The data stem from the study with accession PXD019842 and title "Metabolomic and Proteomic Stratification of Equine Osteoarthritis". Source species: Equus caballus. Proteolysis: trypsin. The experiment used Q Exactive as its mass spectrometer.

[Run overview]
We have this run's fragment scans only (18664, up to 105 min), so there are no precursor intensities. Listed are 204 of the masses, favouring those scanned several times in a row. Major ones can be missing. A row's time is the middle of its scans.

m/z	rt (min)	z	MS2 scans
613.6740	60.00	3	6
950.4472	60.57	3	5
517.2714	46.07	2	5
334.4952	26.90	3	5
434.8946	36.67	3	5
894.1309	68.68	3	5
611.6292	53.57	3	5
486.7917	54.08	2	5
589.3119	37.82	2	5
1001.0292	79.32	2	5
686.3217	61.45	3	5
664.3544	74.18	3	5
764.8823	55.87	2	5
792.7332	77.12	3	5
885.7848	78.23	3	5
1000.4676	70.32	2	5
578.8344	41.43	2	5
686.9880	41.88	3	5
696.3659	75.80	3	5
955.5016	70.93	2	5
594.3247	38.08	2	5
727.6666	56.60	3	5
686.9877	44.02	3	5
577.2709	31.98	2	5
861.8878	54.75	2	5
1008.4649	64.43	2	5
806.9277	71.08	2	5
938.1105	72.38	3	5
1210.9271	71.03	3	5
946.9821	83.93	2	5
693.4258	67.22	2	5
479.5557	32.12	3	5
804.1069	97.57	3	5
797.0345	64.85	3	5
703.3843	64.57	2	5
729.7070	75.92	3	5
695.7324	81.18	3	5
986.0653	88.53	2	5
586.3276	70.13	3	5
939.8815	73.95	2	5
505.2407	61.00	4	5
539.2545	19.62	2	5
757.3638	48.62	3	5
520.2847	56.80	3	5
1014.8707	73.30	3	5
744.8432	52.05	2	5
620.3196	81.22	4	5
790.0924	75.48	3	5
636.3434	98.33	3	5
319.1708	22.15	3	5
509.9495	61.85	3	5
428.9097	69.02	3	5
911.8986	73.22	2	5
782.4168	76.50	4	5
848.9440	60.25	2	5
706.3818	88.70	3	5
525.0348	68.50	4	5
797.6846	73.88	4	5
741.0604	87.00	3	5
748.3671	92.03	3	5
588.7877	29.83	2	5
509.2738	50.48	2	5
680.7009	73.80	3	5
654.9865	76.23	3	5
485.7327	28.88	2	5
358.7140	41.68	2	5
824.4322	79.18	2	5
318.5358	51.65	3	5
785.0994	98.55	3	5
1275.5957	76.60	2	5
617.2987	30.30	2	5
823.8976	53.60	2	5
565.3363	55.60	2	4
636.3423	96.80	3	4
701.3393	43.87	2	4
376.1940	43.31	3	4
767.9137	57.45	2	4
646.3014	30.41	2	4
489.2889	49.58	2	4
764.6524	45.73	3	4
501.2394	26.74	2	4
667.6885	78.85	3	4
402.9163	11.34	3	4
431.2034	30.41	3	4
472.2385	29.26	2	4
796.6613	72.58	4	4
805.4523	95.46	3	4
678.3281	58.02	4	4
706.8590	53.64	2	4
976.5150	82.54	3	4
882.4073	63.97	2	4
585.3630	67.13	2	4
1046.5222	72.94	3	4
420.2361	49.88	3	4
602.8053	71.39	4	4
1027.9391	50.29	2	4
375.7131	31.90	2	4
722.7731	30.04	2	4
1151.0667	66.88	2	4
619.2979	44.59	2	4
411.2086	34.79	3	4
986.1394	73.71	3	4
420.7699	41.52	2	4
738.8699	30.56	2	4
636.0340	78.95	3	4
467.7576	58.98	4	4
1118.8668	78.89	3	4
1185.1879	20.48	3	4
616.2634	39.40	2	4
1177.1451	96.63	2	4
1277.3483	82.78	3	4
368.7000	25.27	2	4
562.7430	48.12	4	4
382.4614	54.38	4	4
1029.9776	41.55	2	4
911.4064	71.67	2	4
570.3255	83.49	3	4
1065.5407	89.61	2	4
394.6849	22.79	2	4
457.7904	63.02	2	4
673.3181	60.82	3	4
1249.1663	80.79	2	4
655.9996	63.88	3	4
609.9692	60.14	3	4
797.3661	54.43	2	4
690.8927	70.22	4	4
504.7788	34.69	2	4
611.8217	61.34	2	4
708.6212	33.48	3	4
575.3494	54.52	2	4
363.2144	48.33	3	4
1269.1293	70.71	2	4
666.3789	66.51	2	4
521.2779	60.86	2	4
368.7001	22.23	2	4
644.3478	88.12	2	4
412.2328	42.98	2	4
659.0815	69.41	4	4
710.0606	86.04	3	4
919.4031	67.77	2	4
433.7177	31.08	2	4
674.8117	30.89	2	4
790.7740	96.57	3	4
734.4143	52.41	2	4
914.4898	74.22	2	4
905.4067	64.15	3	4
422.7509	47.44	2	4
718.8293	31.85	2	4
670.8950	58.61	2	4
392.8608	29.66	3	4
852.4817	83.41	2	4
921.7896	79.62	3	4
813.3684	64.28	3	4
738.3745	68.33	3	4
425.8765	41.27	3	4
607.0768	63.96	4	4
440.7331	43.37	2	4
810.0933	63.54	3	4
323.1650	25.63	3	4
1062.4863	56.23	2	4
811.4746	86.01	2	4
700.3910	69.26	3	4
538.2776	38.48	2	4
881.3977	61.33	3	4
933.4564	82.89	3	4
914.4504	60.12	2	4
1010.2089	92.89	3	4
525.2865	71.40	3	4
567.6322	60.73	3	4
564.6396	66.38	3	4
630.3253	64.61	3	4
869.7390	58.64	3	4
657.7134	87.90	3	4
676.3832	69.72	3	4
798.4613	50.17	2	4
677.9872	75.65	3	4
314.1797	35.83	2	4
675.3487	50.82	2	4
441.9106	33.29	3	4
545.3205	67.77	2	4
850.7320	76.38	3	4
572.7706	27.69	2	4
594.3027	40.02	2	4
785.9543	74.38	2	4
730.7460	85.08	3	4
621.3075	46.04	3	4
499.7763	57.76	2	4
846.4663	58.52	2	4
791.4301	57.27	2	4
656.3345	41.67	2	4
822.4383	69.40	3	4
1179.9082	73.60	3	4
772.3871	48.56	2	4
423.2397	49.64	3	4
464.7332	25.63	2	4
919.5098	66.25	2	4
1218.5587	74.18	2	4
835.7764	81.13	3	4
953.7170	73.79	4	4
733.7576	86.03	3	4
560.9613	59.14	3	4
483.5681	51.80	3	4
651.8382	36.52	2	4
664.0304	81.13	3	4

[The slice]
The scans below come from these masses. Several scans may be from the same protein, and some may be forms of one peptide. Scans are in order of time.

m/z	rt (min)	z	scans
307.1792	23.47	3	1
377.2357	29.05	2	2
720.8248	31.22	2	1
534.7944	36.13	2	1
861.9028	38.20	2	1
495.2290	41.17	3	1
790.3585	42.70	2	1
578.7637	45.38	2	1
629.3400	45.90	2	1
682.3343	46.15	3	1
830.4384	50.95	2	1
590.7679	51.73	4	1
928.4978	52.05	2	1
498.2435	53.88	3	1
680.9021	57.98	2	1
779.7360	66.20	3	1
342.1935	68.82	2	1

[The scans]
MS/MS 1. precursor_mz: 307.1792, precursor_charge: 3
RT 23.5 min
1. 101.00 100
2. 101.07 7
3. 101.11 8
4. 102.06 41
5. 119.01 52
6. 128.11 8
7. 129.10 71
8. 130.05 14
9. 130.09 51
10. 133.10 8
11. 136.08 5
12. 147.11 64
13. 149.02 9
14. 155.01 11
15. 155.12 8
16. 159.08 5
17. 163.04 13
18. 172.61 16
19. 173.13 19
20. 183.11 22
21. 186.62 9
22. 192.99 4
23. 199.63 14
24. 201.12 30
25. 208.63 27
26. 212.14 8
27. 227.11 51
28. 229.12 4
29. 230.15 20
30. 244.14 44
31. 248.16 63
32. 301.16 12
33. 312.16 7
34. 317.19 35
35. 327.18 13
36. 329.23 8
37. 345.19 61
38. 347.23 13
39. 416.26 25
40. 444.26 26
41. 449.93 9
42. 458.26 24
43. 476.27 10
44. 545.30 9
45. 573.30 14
Peak annotations:
| m/z | ion |
|---|---|
| 147.11 | y1 |
| 248.16 | y2 |
| 347.23 | y3 |
| 476.27 | y4 |
| 244.14 | b2 |
| 345.19 | b3 |
| 444.26 | b4 |
| 573.30 | b5 |
| 129.10 | y1-H2O |
| 130.09 | y1-NH3 |
| 230.15 | y2-H2O |
| 458.26 | y4-H2O |
| 227.11 | b2-NH3 |
| 327.18 | b3-H2O |
| 317.19 | a3 |
| 416.26 | a4 |
| 545.30 | a5 |
| 173.13 | int TV-CO |
| 183.11 | int TV-H2O |
| 201.12 | int TV |
| 229.12 | int VE |
| 101.11 | imm K |
| 102.06 | imm E |
Ranking: {"SRTVEVTK": "99%"}

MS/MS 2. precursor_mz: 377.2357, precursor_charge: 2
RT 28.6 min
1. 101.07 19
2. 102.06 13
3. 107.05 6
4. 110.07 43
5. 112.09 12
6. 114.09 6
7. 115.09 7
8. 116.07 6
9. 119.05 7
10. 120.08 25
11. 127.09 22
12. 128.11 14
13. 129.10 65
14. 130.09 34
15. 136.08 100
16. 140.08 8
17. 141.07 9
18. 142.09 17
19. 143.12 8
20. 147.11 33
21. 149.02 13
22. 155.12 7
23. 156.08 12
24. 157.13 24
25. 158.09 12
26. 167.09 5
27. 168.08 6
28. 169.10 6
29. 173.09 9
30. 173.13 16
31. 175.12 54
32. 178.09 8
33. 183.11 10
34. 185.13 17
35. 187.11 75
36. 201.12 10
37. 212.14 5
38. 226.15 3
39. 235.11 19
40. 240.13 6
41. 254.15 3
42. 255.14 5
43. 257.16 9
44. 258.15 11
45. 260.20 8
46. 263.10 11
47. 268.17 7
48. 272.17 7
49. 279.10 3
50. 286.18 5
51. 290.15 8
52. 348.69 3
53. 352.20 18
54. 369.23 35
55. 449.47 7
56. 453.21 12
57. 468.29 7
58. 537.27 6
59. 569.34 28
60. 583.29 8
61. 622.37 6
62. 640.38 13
Peak annotations:
| m/z | ion |
|---|---|
| 175.12 | y1 |
| 272.17 | y2 |
| 369.23 | y3 |
| 468.29 | y4 |
| 569.34 | y5 |
| 640.38 | y6 |
| 185.13 | b2 |
| 286.18 | b3 |
| 158.09 | y1-NH3 |
| 255.14 | y2-NH3 |
| 352.20 | y3-NH3 |
| 622.37 | y6-H2O |
| 268.17 | b3-H2O |
| 157.13 | a2 |
| 112.09 | imm R-NH3 |
Ranking: {"LATVPPR": "99%"}

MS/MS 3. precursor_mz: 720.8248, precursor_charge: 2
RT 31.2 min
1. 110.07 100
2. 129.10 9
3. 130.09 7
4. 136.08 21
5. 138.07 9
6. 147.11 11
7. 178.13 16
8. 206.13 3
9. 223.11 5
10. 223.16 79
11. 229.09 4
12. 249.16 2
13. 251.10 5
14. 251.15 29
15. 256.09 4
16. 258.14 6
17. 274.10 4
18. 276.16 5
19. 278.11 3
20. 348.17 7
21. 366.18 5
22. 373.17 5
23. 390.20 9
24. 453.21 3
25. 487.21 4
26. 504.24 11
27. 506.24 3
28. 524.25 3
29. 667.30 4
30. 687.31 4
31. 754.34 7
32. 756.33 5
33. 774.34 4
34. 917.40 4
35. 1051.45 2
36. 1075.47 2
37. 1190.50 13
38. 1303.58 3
Peak annotations:
| m/z | ion |
|---|---|
| 147.11 | y1 |
| 276.16 | y2 |
| 390.20 | y3 |
| 504.24 | y4 |
| 667.30 | y5 |
| 754.34 | y6 |
| 917.40 | y7 |
| 1075.47 | y9 |
| 1190.50 | y10 |
| 1303.58 | y11 |
| 251.15 | b2 |
| 366.18 | b3 |
| 453.21 | b4 |
| 524.25 | b5 |
| 687.31 | b6 |
| 774.34 | b7 |
| 1051.45 | b9 |
| 129.10 | y1-H2O |
| 130.09 | y1-NH3 |
| 258.14 | y2-H2O |
| 373.17 | y3-NH3 |
| 487.21 | y4-NH3 |
| 348.17 | b3-H2O |
| 506.24 | b5-H2O |
| 756.33 | b7-H2O |
| 223.16 | a2 |
| 223.11 | int YS-CO |
| 229.09 | int NN |
| 251.10 | int YS |
| 256.09 | int DSA-H2O |
| 274.10 | int DSA |
| 278.11 | int YN |
| 110.07 | imm H |
| 136.08 | imm Y |
Ranking: {"HIDSAYSYNNEK": "99%"}

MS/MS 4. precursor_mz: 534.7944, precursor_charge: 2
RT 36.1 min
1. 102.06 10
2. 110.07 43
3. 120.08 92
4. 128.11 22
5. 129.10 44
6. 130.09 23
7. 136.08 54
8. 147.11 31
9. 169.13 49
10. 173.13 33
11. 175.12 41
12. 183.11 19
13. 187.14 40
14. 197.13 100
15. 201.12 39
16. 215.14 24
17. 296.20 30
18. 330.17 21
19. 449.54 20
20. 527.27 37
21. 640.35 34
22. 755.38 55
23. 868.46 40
Peak annotations:
| m/z | ion |
|---|---|
| 175.12 | y1 |
| 527.27 | y4 |
| 640.35 | y5 |
| 755.38 | y6 |
| 868.46 | y7 |
| 201.12 | b2 |
| 183.11 | b2-H2O |
| 296.20 | b3-H2O |
| 173.13 | a2 |
| 187.14 | int TL-CO |
| 197.13 | int TL-H2O |
| 215.14 | int TL |
| 330.17 | int TLD |
| 110.07 | imm H |
Ranking: {"VTLDLSQHR": "99%"}

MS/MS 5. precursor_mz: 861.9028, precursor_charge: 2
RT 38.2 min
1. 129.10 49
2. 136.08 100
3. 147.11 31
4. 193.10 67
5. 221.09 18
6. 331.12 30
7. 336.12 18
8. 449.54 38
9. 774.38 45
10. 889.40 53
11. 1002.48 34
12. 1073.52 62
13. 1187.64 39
Peak annotations:
| m/z | ion |
|---|---|
| 147.11 | y1 |
| 774.38 | y7 |
| 889.40 | y8 |
| 1002.48 | y9 |
| 1073.52 | y10 |
| 221.09 | b2 |
| 336.12 | b3 |
| 129.10 | y1-H2O |
| 193.10 | a2 |
| 331.12 | int DSAG |
| 136.08 | imm Y |
Ranking: {"GYDSAGVAIDGNNNEVK": "90%"}

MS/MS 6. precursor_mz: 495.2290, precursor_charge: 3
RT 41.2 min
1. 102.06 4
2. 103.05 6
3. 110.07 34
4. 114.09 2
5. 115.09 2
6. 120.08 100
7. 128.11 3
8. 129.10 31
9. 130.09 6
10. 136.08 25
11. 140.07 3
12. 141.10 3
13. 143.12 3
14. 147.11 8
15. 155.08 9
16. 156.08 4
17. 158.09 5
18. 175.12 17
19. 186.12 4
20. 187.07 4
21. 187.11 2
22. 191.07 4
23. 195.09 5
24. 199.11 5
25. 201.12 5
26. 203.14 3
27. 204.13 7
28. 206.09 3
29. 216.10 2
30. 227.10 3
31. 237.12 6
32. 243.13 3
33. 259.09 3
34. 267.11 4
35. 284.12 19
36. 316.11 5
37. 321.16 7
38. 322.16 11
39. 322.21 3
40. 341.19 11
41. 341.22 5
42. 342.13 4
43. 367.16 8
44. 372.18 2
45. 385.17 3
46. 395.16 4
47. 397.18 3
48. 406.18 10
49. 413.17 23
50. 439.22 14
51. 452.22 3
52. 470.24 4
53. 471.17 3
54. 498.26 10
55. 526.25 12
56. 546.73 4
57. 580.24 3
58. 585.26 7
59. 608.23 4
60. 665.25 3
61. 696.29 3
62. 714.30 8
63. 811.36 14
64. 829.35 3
Peak annotations:
| m/z | ion |
|---|---|
| 147.11 | y1 |
| 204.13 | y2 |
| 341.19 | y3 |
| 470.24 | y4 |
| 585.26 | y5 |
| 714.30 | y6 |
| 811.36 | y7 |
| 406.18 | y7^2 |
| 155.08 | b2 |
| 284.12 | b3 |
| 413.17 | b4 |
| 526.25 | b5 |
| 129.10 | y1-H2O |
| 130.09 | y1-NH3 |
| 186.12 | y2-H2O |
| 187.11 | y2-NH3 |
| 452.22 | y4-H2O |
| 696.29 | y6-H2O |
| 397.18 | y7-H2O^2 |
| 395.16 | b4-H2O |
| 385.17 | a4 |
| 498.26 | a5 |
| 187.07 | int GE |
| 195.09 | int HG |
| 199.11 | int PE-CO |
| 227.10 | int PE |
| 243.13 | int EL |
| 259.09 | int EE |
| 267.11 | int EH |
| 316.11 | int GEE |
| 342.13 | int PED |
| 372.18 | int EEL |
| 471.17 | int PEDE |
| 608.23 | int PEDEH |
| 665.25 | int PEDEHG |
| 102.06 | imm E |
| 110.07 | imm H |
| 120.08 | imm F |
Ranking: {"PGEELFPEDEHGK": "99%"}

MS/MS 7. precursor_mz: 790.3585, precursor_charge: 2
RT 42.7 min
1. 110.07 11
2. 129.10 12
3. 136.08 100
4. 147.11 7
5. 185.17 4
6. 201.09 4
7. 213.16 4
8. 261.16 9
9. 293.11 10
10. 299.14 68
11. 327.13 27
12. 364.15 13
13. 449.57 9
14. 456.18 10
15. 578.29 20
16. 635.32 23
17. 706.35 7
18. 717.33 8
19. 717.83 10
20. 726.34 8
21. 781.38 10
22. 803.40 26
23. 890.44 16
Peak annotations:
| m/z | ion |
|---|---|
| 147.11 | y1 |
| 261.16 | y3 |
| 578.29 | y6 |
| 635.32 | y7 |
| 706.35 | y8 |
| 803.40 | y9 |
| 890.44 | y10 |
| 327.13 | b2 |
| 456.18 | b3 |
| 129.10 | y1-H2O |
| 299.14 | a2 |
| 201.09 | int EA |
| 293.11 | int YE |
| 364.15 | int YEA |
| 136.08 | imm Y |
Ranking: {"YYEAYSPAGPGYGGK": "99%"}

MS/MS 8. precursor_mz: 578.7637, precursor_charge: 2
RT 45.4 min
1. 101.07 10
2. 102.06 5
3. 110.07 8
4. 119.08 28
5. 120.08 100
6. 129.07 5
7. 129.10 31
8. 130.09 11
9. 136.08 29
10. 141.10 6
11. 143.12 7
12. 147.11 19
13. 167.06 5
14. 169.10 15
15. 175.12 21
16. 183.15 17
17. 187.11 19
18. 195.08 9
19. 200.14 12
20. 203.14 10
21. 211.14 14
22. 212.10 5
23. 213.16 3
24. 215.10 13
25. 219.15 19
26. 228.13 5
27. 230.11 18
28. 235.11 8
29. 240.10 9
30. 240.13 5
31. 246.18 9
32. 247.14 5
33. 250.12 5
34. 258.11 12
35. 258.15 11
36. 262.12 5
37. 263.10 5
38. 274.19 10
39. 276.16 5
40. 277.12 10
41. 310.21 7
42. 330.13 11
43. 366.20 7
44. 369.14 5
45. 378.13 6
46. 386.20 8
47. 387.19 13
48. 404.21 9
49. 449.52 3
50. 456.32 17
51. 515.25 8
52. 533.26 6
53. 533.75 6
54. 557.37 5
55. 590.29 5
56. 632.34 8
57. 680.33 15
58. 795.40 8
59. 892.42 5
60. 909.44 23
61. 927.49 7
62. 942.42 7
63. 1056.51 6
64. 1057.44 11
Peak annotations:
| m/z | ion |
|---|---|
| 147.11 | y1 |
| 276.16 | y2 |
| 404.21 | y3 |
| 533.26 | y4 |
| 680.33 | y5 |
| 942.42 | y7 |
| 1057.44 | y8 |
| 215.10 | b2 |
| 330.13 | b3 |
| 129.10 | y1-H2O |
| 130.09 | y1-NH3 |
| 258.15 | y2-H2O |
| 386.20 | y3-H2O |
| 387.19 | y3-NH3 |
| 515.25 | y4-H2O |
| 187.11 | a2 |
| 378.13 | int DDF |
| 101.07 | imm Q |
| 102.06 | imm E |
| 120.08 | imm F |
Ranking: {"VDDFFEQEK": "99%"}

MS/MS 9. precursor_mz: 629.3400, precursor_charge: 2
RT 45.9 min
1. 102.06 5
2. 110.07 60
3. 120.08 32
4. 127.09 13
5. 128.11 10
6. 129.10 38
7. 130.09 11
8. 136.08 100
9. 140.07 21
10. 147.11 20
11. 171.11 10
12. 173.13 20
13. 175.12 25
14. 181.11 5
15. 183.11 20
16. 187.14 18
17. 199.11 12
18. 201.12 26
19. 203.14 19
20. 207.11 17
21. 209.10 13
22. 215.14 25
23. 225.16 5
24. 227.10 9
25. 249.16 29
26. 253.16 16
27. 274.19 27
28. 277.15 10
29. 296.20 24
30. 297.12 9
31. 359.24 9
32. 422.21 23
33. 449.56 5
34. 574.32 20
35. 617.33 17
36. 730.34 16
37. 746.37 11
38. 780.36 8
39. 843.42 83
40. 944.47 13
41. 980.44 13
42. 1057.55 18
Peak annotations:
| m/z | ion |
|---|---|
| 359.24 | y3 |
| 617.33 | y5 |
| 746.37 | y6 |
| 843.42 | y7 |
| 422.21 | y7^2 |
| 944.47 | y8 |
| 1057.55 | y9 |
| 201.12 | b2 |
| 183.11 | b2-H2O |
| 296.20 | b3-H2O |
| 173.13 | a2 |
| 102.06 | imm E |
Ranking: {"VTLTPEEEARL": "99%"}

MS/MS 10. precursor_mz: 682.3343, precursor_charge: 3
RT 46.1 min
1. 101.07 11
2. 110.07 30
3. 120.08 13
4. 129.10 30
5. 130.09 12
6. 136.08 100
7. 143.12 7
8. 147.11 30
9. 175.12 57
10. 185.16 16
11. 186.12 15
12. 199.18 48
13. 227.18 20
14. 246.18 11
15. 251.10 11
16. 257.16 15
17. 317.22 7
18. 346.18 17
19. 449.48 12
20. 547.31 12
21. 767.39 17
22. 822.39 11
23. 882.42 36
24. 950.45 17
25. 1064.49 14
Peak annotations:
| m/z | ion |
|---|---|
| 147.11 | y1 |
| 246.18 | y2 |
| 317.22 | y3 |
| 547.31 | y5 |
| 767.39 | y7 |
| 882.42 | y8 |
| 227.18 | b2 |
| 822.39 | b7 |
| 950.45 | b8 |
| 1064.49 | b9 |
| 129.10 | y1-H2O |
| 130.09 | y1-NH3 |
| 199.18 | a2 |
| 101.07 | imm Q |
| 110.07 | imm H |
| 136.08 | imm Y |
Ranking: {"LLEAHEEQNVDGYTEAVK": "99%"}

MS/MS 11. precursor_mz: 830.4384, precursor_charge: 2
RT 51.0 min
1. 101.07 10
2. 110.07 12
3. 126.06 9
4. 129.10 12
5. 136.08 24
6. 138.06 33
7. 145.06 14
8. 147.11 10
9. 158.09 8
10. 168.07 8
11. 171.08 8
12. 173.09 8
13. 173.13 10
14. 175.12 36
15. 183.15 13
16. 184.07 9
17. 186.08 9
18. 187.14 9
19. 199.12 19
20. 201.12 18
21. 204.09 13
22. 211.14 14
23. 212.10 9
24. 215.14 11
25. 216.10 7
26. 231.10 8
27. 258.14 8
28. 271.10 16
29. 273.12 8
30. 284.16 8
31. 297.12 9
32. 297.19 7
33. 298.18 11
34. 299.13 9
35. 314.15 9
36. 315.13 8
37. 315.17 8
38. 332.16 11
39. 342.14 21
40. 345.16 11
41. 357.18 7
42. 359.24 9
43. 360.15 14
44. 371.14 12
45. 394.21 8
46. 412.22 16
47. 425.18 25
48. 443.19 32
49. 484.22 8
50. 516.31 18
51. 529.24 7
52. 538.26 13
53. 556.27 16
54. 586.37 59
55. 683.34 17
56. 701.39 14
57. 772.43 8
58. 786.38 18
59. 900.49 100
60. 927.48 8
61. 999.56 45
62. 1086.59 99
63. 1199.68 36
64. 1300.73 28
Peak annotations:
| m/z | ion |
|---|---|
| 175.12 | y1 |
| 359.24 | y3 |
| 586.37 | y5 |
| 701.39 | y6 |
| 772.43 | y7 |
| 900.49 | y9 |
| 999.56 | y10 |
| 1086.59 | y11 |
| 1199.68 | y12 |
| 1300.73 | y13 |
| 145.06 | b2 |
| 360.15 | b5 |
| 158.09 | y1-NH3 |
| 271.10 | b4-H2O |
| 342.14 | b5-H2O |
| 443.19 | b6-H2O |
| 556.27 | b7-H2O |
| 332.16 | a5 |
| 173.09 | int AT |
| 173.13 | int LS-CO |
| 187.14 | int TL-CO |
| 201.12 | int LS |
| 215.14 | int TL |
| 216.10 | int SGA |
| 258.14 | int SVA |
| 273.12 | int GSGA |
| 315.13 | int AGAD |
| 315.17 | int SVAG |
| 101.07 | imm Q |
Ranking: {"SGSGATLSVAGADVQALR": "99%"}

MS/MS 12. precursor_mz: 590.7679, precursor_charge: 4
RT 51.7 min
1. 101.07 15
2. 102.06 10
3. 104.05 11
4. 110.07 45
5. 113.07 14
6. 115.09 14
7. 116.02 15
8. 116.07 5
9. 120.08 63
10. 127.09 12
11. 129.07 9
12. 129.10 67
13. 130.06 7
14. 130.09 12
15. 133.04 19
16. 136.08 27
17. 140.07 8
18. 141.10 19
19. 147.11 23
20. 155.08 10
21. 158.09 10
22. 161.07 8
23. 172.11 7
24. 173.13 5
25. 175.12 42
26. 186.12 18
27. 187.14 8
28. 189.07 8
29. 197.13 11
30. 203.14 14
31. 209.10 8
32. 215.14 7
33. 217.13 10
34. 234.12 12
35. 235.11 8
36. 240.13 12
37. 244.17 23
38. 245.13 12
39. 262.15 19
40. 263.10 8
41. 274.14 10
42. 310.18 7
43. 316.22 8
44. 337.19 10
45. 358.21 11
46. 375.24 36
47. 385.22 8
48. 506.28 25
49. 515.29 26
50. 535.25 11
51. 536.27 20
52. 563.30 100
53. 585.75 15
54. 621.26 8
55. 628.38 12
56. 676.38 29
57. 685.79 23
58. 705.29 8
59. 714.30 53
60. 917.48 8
Peak annotations:
| m/z | ion |
|---|---|
| 175.12 | y1 |
| 262.15 | y2 |
| 375.24 | y3 |
| 506.28 | y4 |
| 563.30 | y5 |
| 676.38 | y6 |
| 585.75 | b9^2 |
| 621.26 | b10^2 |
| 685.79 | b11^2 |
| 714.30 | b12^2 |
| 158.09 | y1-NH3 |
| 245.13 | y2-NH3 |
| 358.21 | y3-NH3 |
| 240.13 | b2-H2O |
| 705.29 | b12-H2O^2 |
| 127.09 | int GP-CO |
| 155.08 | int GP |
| 161.07 | int GM-CO |
| 189.07 | int GM |
| 101.07 | imm Q |
| 102.06 | imm E |
| 104.05 | imm M |
| 110.07 | imm H |
| 133.04 | imm C(cam) |
Ranking: {"KEDSC(+57.02)QLDH(+57.02)AEGPC(+57.02)LGMISR": "35%", "(+57.02)-KEDSC(+57.02)QLDHAEGPC(+57.02)LGMISR": "20%", "KEDSC(+57.02)QLD(+57.02)HAEGPC(+57.02)LGMISR": "5%", "KED(+57.02)SC(+57.02)QLDHAEGPC(+57.02)LGMISR": "5%", "none of these": "35%"}

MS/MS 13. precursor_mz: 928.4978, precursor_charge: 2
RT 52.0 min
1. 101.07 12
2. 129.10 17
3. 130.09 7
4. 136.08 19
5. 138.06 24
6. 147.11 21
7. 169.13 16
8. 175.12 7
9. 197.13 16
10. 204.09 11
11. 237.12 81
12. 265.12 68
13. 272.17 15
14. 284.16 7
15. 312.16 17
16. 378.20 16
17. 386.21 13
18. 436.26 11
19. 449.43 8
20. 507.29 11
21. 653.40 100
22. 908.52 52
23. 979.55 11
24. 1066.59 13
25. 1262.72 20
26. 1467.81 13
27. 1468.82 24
Peak annotations:
| m/z | ion |
|---|---|
| 147.11 | y1 |
| 653.40 | y6 |
| 908.52 | y9 |
| 979.55 | y10 |
| 1066.59 | y11 |
| 1262.72 | y13 |
| 265.12 | b2 |
| 378.20 | b3 |
| 129.10 | y1-H2O |
| 130.09 | y1-NH3 |
| 237.12 | a2 |
| 169.13 | int PV-CO |
| 197.13 | int PV |
| 284.16 | int PVS |
| 312.16 | int DPV |
| 436.26 | int PPLQ |
| 507.29 | int PPLQA |
| 101.07 | imm Q |
| 136.08 | imm Y |
Ranking: {"TYITDPVSAPSAPPLQAK": "90%"}

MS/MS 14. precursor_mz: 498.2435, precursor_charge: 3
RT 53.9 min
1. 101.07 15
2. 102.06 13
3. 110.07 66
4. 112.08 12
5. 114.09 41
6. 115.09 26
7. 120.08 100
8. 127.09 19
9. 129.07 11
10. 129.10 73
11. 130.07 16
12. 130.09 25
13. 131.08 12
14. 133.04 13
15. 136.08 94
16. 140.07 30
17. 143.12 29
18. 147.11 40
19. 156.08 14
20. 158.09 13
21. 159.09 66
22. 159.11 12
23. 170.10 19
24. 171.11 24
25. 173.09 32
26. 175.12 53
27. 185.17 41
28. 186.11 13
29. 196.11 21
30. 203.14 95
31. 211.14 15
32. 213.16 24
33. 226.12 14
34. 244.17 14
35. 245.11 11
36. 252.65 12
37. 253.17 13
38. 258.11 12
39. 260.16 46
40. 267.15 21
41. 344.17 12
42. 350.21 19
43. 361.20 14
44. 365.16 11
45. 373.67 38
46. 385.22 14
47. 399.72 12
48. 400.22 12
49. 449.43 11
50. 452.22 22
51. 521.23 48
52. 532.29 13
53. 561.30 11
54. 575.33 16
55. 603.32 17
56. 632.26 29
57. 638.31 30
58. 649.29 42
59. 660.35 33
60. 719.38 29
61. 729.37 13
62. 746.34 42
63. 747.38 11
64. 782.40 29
Peak annotations:
| m/z | ion |
|---|---|
| 175.12 | y1 |
| 361.20 | y2 |
| 521.23 | y3 |
| 649.29 | y4 |
| 746.34 | y5 |
| 373.67 | y5^2 |
| 385.22 | b3 |
| 532.29 | b4 |
| 603.32 | b5 |
| 660.35 | b6 |
| 747.38 | b7 |
| 158.09 | y1-NH3 |
| 344.17 | y2-NH3 |
| 632.26 | y4-NH3 |
| 365.16 | y5-NH3^2 |
| 253.17 | b2-NH3 |
| 127.09 | b2-NH3^2 |
| 729.37 | b7-H2O |
| 575.33 | a5 |
| 719.38 | a7 |
| 101.07 | imm Q |
| 120.08 | imm F |
| 133.04 | imm C(cam) |
| 159.09 | imm W |
Ranking: {"LRDFAGSPQC(+57.02)WR": "99%"}

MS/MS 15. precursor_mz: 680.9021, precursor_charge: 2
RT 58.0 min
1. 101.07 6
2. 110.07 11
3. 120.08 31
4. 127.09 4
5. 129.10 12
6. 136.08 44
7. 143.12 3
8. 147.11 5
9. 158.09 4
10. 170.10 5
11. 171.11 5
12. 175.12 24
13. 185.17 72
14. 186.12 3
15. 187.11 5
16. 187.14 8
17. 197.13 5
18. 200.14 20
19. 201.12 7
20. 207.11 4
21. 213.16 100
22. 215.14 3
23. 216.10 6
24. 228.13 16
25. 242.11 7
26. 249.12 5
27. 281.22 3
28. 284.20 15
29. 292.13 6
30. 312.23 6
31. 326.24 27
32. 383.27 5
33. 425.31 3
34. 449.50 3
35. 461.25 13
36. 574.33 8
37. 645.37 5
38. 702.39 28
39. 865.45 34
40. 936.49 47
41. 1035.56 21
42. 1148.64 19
Peak annotations:
| m/z | ion |
|---|---|
| 175.12 | y1 |
| 461.25 | y4 |
| 574.33 | y5 |
| 645.37 | y6 |
| 702.39 | y7 |
| 865.45 | y8 |
| 936.49 | y9 |
| 1035.56 | y10 |
| 1148.64 | y11 |
| 213.16 | b2 |
| 326.24 | b3 |
| 425.31 | b4 |
| 158.09 | y1-NH3 |
| 185.17 | a2 |
| 143.12 | int VA-CO |
| 171.11 | int VA |
| 284.20 | int LVA |
| 292.13 | int AYG |
| 312.23 | int VLV |
| 383.27 | int VLVA |
| 101.07 | imm Q |
| 136.08 | imm Y |
Ranking: {"IVLVAYGALGTQR": "99%"}

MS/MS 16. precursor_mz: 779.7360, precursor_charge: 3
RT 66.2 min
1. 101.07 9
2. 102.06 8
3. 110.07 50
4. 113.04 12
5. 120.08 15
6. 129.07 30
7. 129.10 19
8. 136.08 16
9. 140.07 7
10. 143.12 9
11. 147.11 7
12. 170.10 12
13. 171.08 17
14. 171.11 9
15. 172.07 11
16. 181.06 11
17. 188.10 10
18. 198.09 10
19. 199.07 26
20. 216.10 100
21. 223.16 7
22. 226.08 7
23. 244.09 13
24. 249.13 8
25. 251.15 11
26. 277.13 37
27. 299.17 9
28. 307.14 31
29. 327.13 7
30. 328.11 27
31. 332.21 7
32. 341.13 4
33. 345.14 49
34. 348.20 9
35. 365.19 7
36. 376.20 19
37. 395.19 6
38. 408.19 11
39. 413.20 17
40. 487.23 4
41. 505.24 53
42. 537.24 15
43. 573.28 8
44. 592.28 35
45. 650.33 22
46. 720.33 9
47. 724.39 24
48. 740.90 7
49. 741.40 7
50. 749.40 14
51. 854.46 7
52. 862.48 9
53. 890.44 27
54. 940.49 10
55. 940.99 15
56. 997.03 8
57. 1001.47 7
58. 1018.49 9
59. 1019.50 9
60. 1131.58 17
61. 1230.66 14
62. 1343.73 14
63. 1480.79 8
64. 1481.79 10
Peak annotations:
| m/z | ion |
|---|---|
| 147.11 | y1 |
| 307.14 | y2 |
| 408.19 | y3 |
| 505.24 | y4 |
| 592.28 | y5 |
| 720.33 | y6 |
| 890.44 | y8 |
| 1018.49 | y9 |
| 1131.58 | y10 |
| 1230.66 | y11 |
| 1343.73 | y12 |
| 1480.79 | y13 |
| 740.90 | y13^2 |
| 854.46 | y16^2 |
| 940.49 | y18^2 |
| 997.03 | y19^2 |
| 216.10 | b2 |
| 345.14 | b3 |
| 129.10 | y1-H2O |
| 487.23 | y4-H2O |
| 1001.47 | y9-NH3 |
| 198.09 | b2-H2O |
| 199.07 | b2-NH3 |
| 327.13 | b3-H2O |
| 328.11 | b3-NH3 |
| 188.10 | a2 |
| 129.07 | int AG |
| 143.12 | int LG-CO |
| 171.11 | int LG |
| 223.16 | int HL-CO |
| 226.08 | int NE-H2O |
| 244.09 | int NE |
| 251.15 | int HL |
| 299.17 | int LQG |
| 365.19 | int AGVH |
| 101.07 | imm Q |
| 102.06 | imm E |
| 110.07 | imm H |
| 741.40 | y13^2+i |
| 940.99 | y18^2+i |
| 1019.50 | y9+i |
| 1481.79 | y13+i |
Ranking: {"TNELGDAGVHLVLQGLQSPTC(+57.02)K": "99%"}

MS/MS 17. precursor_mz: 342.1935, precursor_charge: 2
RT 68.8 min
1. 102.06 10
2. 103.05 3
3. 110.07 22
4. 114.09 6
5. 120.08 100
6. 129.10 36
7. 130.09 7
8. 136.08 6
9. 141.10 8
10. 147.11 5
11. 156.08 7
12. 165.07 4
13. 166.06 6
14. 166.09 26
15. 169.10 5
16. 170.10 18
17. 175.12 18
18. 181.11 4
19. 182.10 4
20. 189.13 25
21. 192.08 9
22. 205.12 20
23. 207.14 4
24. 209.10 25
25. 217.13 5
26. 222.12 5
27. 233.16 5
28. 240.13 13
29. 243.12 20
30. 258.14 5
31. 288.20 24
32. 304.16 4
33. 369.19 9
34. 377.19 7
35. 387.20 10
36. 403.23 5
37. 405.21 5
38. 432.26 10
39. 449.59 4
Peak annotations: nothing assigned
Ranking: unidentified

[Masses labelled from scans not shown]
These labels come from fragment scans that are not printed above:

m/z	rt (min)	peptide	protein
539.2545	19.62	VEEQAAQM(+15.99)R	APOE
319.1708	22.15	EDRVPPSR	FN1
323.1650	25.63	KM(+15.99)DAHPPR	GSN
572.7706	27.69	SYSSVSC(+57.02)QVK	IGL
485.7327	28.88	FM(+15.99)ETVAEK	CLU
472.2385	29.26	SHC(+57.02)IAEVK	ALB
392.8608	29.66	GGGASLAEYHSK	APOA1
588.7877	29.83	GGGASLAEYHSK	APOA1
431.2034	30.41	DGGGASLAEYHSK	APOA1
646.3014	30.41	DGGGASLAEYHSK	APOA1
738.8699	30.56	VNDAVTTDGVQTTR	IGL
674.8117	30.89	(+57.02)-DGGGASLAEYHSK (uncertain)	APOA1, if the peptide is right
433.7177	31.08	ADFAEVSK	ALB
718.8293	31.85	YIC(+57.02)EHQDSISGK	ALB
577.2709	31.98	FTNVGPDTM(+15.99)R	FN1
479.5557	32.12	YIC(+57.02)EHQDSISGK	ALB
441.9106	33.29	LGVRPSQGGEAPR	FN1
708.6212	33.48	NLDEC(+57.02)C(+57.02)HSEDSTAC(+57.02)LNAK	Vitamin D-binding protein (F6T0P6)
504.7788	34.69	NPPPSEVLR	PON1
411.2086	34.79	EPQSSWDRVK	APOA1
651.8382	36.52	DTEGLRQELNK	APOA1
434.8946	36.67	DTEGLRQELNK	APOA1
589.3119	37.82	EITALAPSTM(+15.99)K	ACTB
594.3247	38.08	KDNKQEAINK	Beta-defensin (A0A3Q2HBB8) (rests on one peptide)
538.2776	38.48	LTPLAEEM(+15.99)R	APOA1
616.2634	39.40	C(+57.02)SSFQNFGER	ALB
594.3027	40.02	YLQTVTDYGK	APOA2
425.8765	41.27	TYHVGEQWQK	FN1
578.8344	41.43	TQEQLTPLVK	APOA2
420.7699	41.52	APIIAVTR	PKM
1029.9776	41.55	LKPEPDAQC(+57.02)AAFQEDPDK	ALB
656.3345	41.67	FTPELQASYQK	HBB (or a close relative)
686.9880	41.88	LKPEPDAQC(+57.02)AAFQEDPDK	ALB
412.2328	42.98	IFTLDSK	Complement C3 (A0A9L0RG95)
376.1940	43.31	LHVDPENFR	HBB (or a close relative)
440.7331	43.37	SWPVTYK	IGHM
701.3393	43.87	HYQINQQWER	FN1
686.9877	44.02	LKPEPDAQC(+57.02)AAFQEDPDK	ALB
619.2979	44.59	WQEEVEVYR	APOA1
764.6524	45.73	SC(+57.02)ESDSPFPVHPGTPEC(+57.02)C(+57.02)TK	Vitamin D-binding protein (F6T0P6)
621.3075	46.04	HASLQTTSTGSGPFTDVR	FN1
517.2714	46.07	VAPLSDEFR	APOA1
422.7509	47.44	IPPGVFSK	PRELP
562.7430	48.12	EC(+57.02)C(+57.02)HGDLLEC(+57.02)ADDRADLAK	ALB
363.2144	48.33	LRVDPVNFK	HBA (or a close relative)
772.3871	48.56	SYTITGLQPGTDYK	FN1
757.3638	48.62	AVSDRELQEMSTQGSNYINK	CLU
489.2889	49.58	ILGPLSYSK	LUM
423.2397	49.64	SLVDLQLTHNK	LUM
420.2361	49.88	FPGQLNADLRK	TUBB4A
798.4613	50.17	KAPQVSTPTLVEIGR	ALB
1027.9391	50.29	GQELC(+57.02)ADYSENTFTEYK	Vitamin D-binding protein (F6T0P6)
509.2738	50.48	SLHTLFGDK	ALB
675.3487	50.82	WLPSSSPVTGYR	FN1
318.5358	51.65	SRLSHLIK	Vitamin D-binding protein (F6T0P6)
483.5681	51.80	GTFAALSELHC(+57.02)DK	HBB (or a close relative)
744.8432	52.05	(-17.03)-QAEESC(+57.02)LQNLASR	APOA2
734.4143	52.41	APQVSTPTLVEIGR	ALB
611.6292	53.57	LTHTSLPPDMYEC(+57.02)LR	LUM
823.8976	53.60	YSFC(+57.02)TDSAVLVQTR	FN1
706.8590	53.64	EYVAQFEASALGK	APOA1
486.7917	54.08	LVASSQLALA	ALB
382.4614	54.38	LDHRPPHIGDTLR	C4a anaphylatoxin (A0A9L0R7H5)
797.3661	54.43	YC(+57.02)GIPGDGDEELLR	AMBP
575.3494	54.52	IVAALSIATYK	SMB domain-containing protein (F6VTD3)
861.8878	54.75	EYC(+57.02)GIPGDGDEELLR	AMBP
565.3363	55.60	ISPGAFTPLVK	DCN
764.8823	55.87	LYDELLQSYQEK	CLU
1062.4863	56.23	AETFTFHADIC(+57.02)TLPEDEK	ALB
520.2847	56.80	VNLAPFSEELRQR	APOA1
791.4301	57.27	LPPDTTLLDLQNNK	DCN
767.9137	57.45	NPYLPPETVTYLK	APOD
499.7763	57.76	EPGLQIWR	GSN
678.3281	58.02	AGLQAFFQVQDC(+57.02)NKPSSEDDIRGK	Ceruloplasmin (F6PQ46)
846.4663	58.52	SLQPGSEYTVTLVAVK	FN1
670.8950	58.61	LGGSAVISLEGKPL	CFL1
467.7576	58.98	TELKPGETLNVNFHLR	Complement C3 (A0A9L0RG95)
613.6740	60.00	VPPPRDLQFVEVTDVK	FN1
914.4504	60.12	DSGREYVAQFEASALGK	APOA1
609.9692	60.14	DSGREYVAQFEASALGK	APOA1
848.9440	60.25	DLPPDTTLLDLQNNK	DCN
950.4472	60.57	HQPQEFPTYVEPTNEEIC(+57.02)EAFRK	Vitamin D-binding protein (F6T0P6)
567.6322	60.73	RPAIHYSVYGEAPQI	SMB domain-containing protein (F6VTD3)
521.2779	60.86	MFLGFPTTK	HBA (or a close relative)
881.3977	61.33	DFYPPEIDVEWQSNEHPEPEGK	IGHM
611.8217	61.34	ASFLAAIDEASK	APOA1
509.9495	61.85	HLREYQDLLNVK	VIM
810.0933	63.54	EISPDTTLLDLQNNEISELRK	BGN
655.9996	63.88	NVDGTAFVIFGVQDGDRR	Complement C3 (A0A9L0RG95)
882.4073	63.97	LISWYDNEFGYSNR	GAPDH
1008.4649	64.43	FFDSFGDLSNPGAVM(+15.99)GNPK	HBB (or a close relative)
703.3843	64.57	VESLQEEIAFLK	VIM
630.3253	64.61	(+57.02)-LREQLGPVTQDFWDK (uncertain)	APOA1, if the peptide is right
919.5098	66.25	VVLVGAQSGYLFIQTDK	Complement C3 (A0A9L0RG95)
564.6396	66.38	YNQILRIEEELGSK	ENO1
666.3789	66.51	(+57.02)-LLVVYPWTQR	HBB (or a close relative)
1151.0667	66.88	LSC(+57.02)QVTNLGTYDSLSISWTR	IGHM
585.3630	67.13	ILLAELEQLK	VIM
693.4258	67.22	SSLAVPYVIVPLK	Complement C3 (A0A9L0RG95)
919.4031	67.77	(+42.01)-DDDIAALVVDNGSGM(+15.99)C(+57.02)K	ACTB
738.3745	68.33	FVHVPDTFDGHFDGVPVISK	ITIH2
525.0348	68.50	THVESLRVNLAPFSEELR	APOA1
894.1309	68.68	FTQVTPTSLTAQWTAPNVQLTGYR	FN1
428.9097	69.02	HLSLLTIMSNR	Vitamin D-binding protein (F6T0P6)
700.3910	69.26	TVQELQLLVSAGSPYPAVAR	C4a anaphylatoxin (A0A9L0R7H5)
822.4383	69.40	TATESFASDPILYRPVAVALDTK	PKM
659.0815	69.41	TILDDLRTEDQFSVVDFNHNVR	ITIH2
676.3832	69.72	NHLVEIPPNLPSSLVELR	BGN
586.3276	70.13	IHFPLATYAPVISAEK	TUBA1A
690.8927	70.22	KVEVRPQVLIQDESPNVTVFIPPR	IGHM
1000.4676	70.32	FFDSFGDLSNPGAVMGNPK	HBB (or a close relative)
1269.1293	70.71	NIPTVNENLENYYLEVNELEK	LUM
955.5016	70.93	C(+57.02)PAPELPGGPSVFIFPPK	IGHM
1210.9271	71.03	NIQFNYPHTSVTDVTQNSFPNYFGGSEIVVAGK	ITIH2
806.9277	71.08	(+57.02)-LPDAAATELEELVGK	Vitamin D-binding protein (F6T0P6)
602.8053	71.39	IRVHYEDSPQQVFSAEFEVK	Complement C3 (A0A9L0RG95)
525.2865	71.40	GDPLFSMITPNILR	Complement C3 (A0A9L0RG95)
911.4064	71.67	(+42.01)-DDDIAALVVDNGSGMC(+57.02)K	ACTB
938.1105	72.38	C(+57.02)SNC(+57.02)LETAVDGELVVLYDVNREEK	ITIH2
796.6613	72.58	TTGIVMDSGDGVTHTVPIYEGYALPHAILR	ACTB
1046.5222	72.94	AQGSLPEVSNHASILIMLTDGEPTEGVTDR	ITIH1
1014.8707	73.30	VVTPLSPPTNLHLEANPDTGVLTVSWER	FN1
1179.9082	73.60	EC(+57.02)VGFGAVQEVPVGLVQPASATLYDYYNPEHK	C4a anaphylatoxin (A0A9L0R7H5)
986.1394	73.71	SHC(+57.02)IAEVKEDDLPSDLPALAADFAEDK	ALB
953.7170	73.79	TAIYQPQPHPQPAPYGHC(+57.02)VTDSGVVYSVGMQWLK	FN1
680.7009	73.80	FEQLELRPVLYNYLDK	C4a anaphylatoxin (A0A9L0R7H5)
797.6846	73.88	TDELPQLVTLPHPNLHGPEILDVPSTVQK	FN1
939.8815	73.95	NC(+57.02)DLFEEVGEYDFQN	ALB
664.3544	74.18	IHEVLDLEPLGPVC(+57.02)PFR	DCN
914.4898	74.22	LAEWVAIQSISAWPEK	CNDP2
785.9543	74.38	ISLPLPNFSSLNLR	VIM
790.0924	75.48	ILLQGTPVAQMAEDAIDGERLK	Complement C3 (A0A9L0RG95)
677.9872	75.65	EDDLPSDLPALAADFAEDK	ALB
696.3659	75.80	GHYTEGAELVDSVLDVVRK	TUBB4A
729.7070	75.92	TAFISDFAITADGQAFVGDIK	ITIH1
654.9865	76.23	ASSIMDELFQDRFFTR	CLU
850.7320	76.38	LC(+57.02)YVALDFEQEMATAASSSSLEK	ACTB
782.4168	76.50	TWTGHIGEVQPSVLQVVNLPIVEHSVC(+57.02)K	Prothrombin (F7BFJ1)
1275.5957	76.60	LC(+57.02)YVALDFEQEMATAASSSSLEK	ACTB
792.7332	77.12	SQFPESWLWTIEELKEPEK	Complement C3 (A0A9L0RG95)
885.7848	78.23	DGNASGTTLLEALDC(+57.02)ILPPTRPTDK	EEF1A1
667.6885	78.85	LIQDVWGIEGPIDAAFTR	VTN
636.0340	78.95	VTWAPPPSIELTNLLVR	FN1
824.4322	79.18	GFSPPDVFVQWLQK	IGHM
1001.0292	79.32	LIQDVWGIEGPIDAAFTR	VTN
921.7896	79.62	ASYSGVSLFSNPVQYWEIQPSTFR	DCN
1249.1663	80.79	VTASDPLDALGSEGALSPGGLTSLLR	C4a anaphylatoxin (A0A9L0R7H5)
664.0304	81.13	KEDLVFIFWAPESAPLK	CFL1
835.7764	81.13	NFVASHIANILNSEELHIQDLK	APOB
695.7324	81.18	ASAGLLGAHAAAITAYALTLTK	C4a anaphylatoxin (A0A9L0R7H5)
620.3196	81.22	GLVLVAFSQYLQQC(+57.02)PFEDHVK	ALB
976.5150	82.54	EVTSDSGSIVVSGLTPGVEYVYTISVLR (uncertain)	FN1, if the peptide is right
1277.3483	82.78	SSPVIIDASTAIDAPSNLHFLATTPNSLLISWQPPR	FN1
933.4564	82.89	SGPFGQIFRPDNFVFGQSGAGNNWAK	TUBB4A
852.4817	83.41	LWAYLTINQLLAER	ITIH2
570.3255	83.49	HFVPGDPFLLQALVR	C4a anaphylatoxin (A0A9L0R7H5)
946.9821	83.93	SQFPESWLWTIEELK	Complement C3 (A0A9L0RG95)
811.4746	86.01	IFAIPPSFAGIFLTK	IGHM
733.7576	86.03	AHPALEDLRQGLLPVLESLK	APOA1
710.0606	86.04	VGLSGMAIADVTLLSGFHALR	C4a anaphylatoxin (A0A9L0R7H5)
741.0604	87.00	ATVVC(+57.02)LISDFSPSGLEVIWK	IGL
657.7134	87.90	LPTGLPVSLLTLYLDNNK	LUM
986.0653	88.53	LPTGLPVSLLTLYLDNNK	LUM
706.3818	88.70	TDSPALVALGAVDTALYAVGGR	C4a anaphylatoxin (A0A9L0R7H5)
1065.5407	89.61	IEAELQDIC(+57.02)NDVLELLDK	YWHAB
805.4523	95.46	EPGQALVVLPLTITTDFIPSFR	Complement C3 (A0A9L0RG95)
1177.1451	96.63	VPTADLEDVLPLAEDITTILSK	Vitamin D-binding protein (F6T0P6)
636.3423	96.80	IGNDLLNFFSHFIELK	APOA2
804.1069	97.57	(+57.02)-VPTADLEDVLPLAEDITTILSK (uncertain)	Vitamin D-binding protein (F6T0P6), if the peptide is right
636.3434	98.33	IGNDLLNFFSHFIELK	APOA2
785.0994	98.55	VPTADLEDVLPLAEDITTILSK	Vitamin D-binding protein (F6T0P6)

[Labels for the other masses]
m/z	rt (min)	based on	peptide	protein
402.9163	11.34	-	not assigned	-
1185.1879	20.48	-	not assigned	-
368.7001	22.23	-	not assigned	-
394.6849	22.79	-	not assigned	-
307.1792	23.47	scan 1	SRTVEVTK	PGFS
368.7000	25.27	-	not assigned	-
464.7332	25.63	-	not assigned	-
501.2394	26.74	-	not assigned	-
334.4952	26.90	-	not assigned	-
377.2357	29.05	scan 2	LATVPPR	BLVRB
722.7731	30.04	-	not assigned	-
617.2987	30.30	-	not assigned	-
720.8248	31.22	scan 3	HIDSAYSYNNEK	PGFS
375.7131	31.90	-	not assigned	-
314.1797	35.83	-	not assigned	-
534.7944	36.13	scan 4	VTLDLSQHR	QSOX1
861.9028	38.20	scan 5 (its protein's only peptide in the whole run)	GYDSAGVAIDGNNNEVK	GFPT2 (rests on one peptide)
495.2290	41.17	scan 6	PGEELFPEDEHGK	PGFS
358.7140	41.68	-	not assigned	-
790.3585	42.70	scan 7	YYEAYSPAGPGYGGK	LPP
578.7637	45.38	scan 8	VDDFFEQEK	SNX5
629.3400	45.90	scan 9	VTLTPEEEARL	LDHA
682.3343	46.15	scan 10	LLEAHEEQNVDGYTEAVK	NAPA
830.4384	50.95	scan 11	SGSGATLSVAGADVQALR	QSOX1
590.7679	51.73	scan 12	KEDSC(+57.02)QLDH(+57.02)AEGPC(+57.02)LGMISR (only a guess)	AMBP, if the peptide is right
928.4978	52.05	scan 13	TYITDPVSAPSAPPLQAK	LPP
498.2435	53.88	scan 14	LRDFAGSPQC(+57.02)WR	CYTL1
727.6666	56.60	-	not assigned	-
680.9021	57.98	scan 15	IVLVAYGALGTQR	PGFS
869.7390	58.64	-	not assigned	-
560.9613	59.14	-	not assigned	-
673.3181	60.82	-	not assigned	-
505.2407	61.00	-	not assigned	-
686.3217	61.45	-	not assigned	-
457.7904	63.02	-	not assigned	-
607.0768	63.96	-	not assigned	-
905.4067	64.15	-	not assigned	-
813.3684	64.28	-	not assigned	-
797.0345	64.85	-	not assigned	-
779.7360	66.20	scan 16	TNELGDAGVHLVLQGLQSPTC(+57.02)K	RNH1
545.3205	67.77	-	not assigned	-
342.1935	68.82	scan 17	not assigned	-
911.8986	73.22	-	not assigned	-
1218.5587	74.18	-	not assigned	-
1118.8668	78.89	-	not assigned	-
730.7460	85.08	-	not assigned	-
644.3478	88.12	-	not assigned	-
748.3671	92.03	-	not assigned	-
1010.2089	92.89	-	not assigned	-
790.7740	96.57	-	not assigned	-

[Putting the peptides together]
- Scans 1, 3, 6 and 15: 4 peptides of Aldo-keto reductase family 1 member C23-like protein (PGFS, Q6W8P9). These scans cover residues 32-39, 48-59, 124-136 and 211-223 of its 323 residues.
- Scans 4 and 11: 2 peptides of Sulfhydryl oxidase (QSOX1, A0A9L0S1K0). These scans cover residues 138-155 and 211-219 of its 761 residues.
- Scans 7 and 13: 2 peptides of LIM domain containing preferred translocation partner in lipoma (LPP, F7CTC3). These scans cover residues 298-312 and 356-373 of its 614 residues.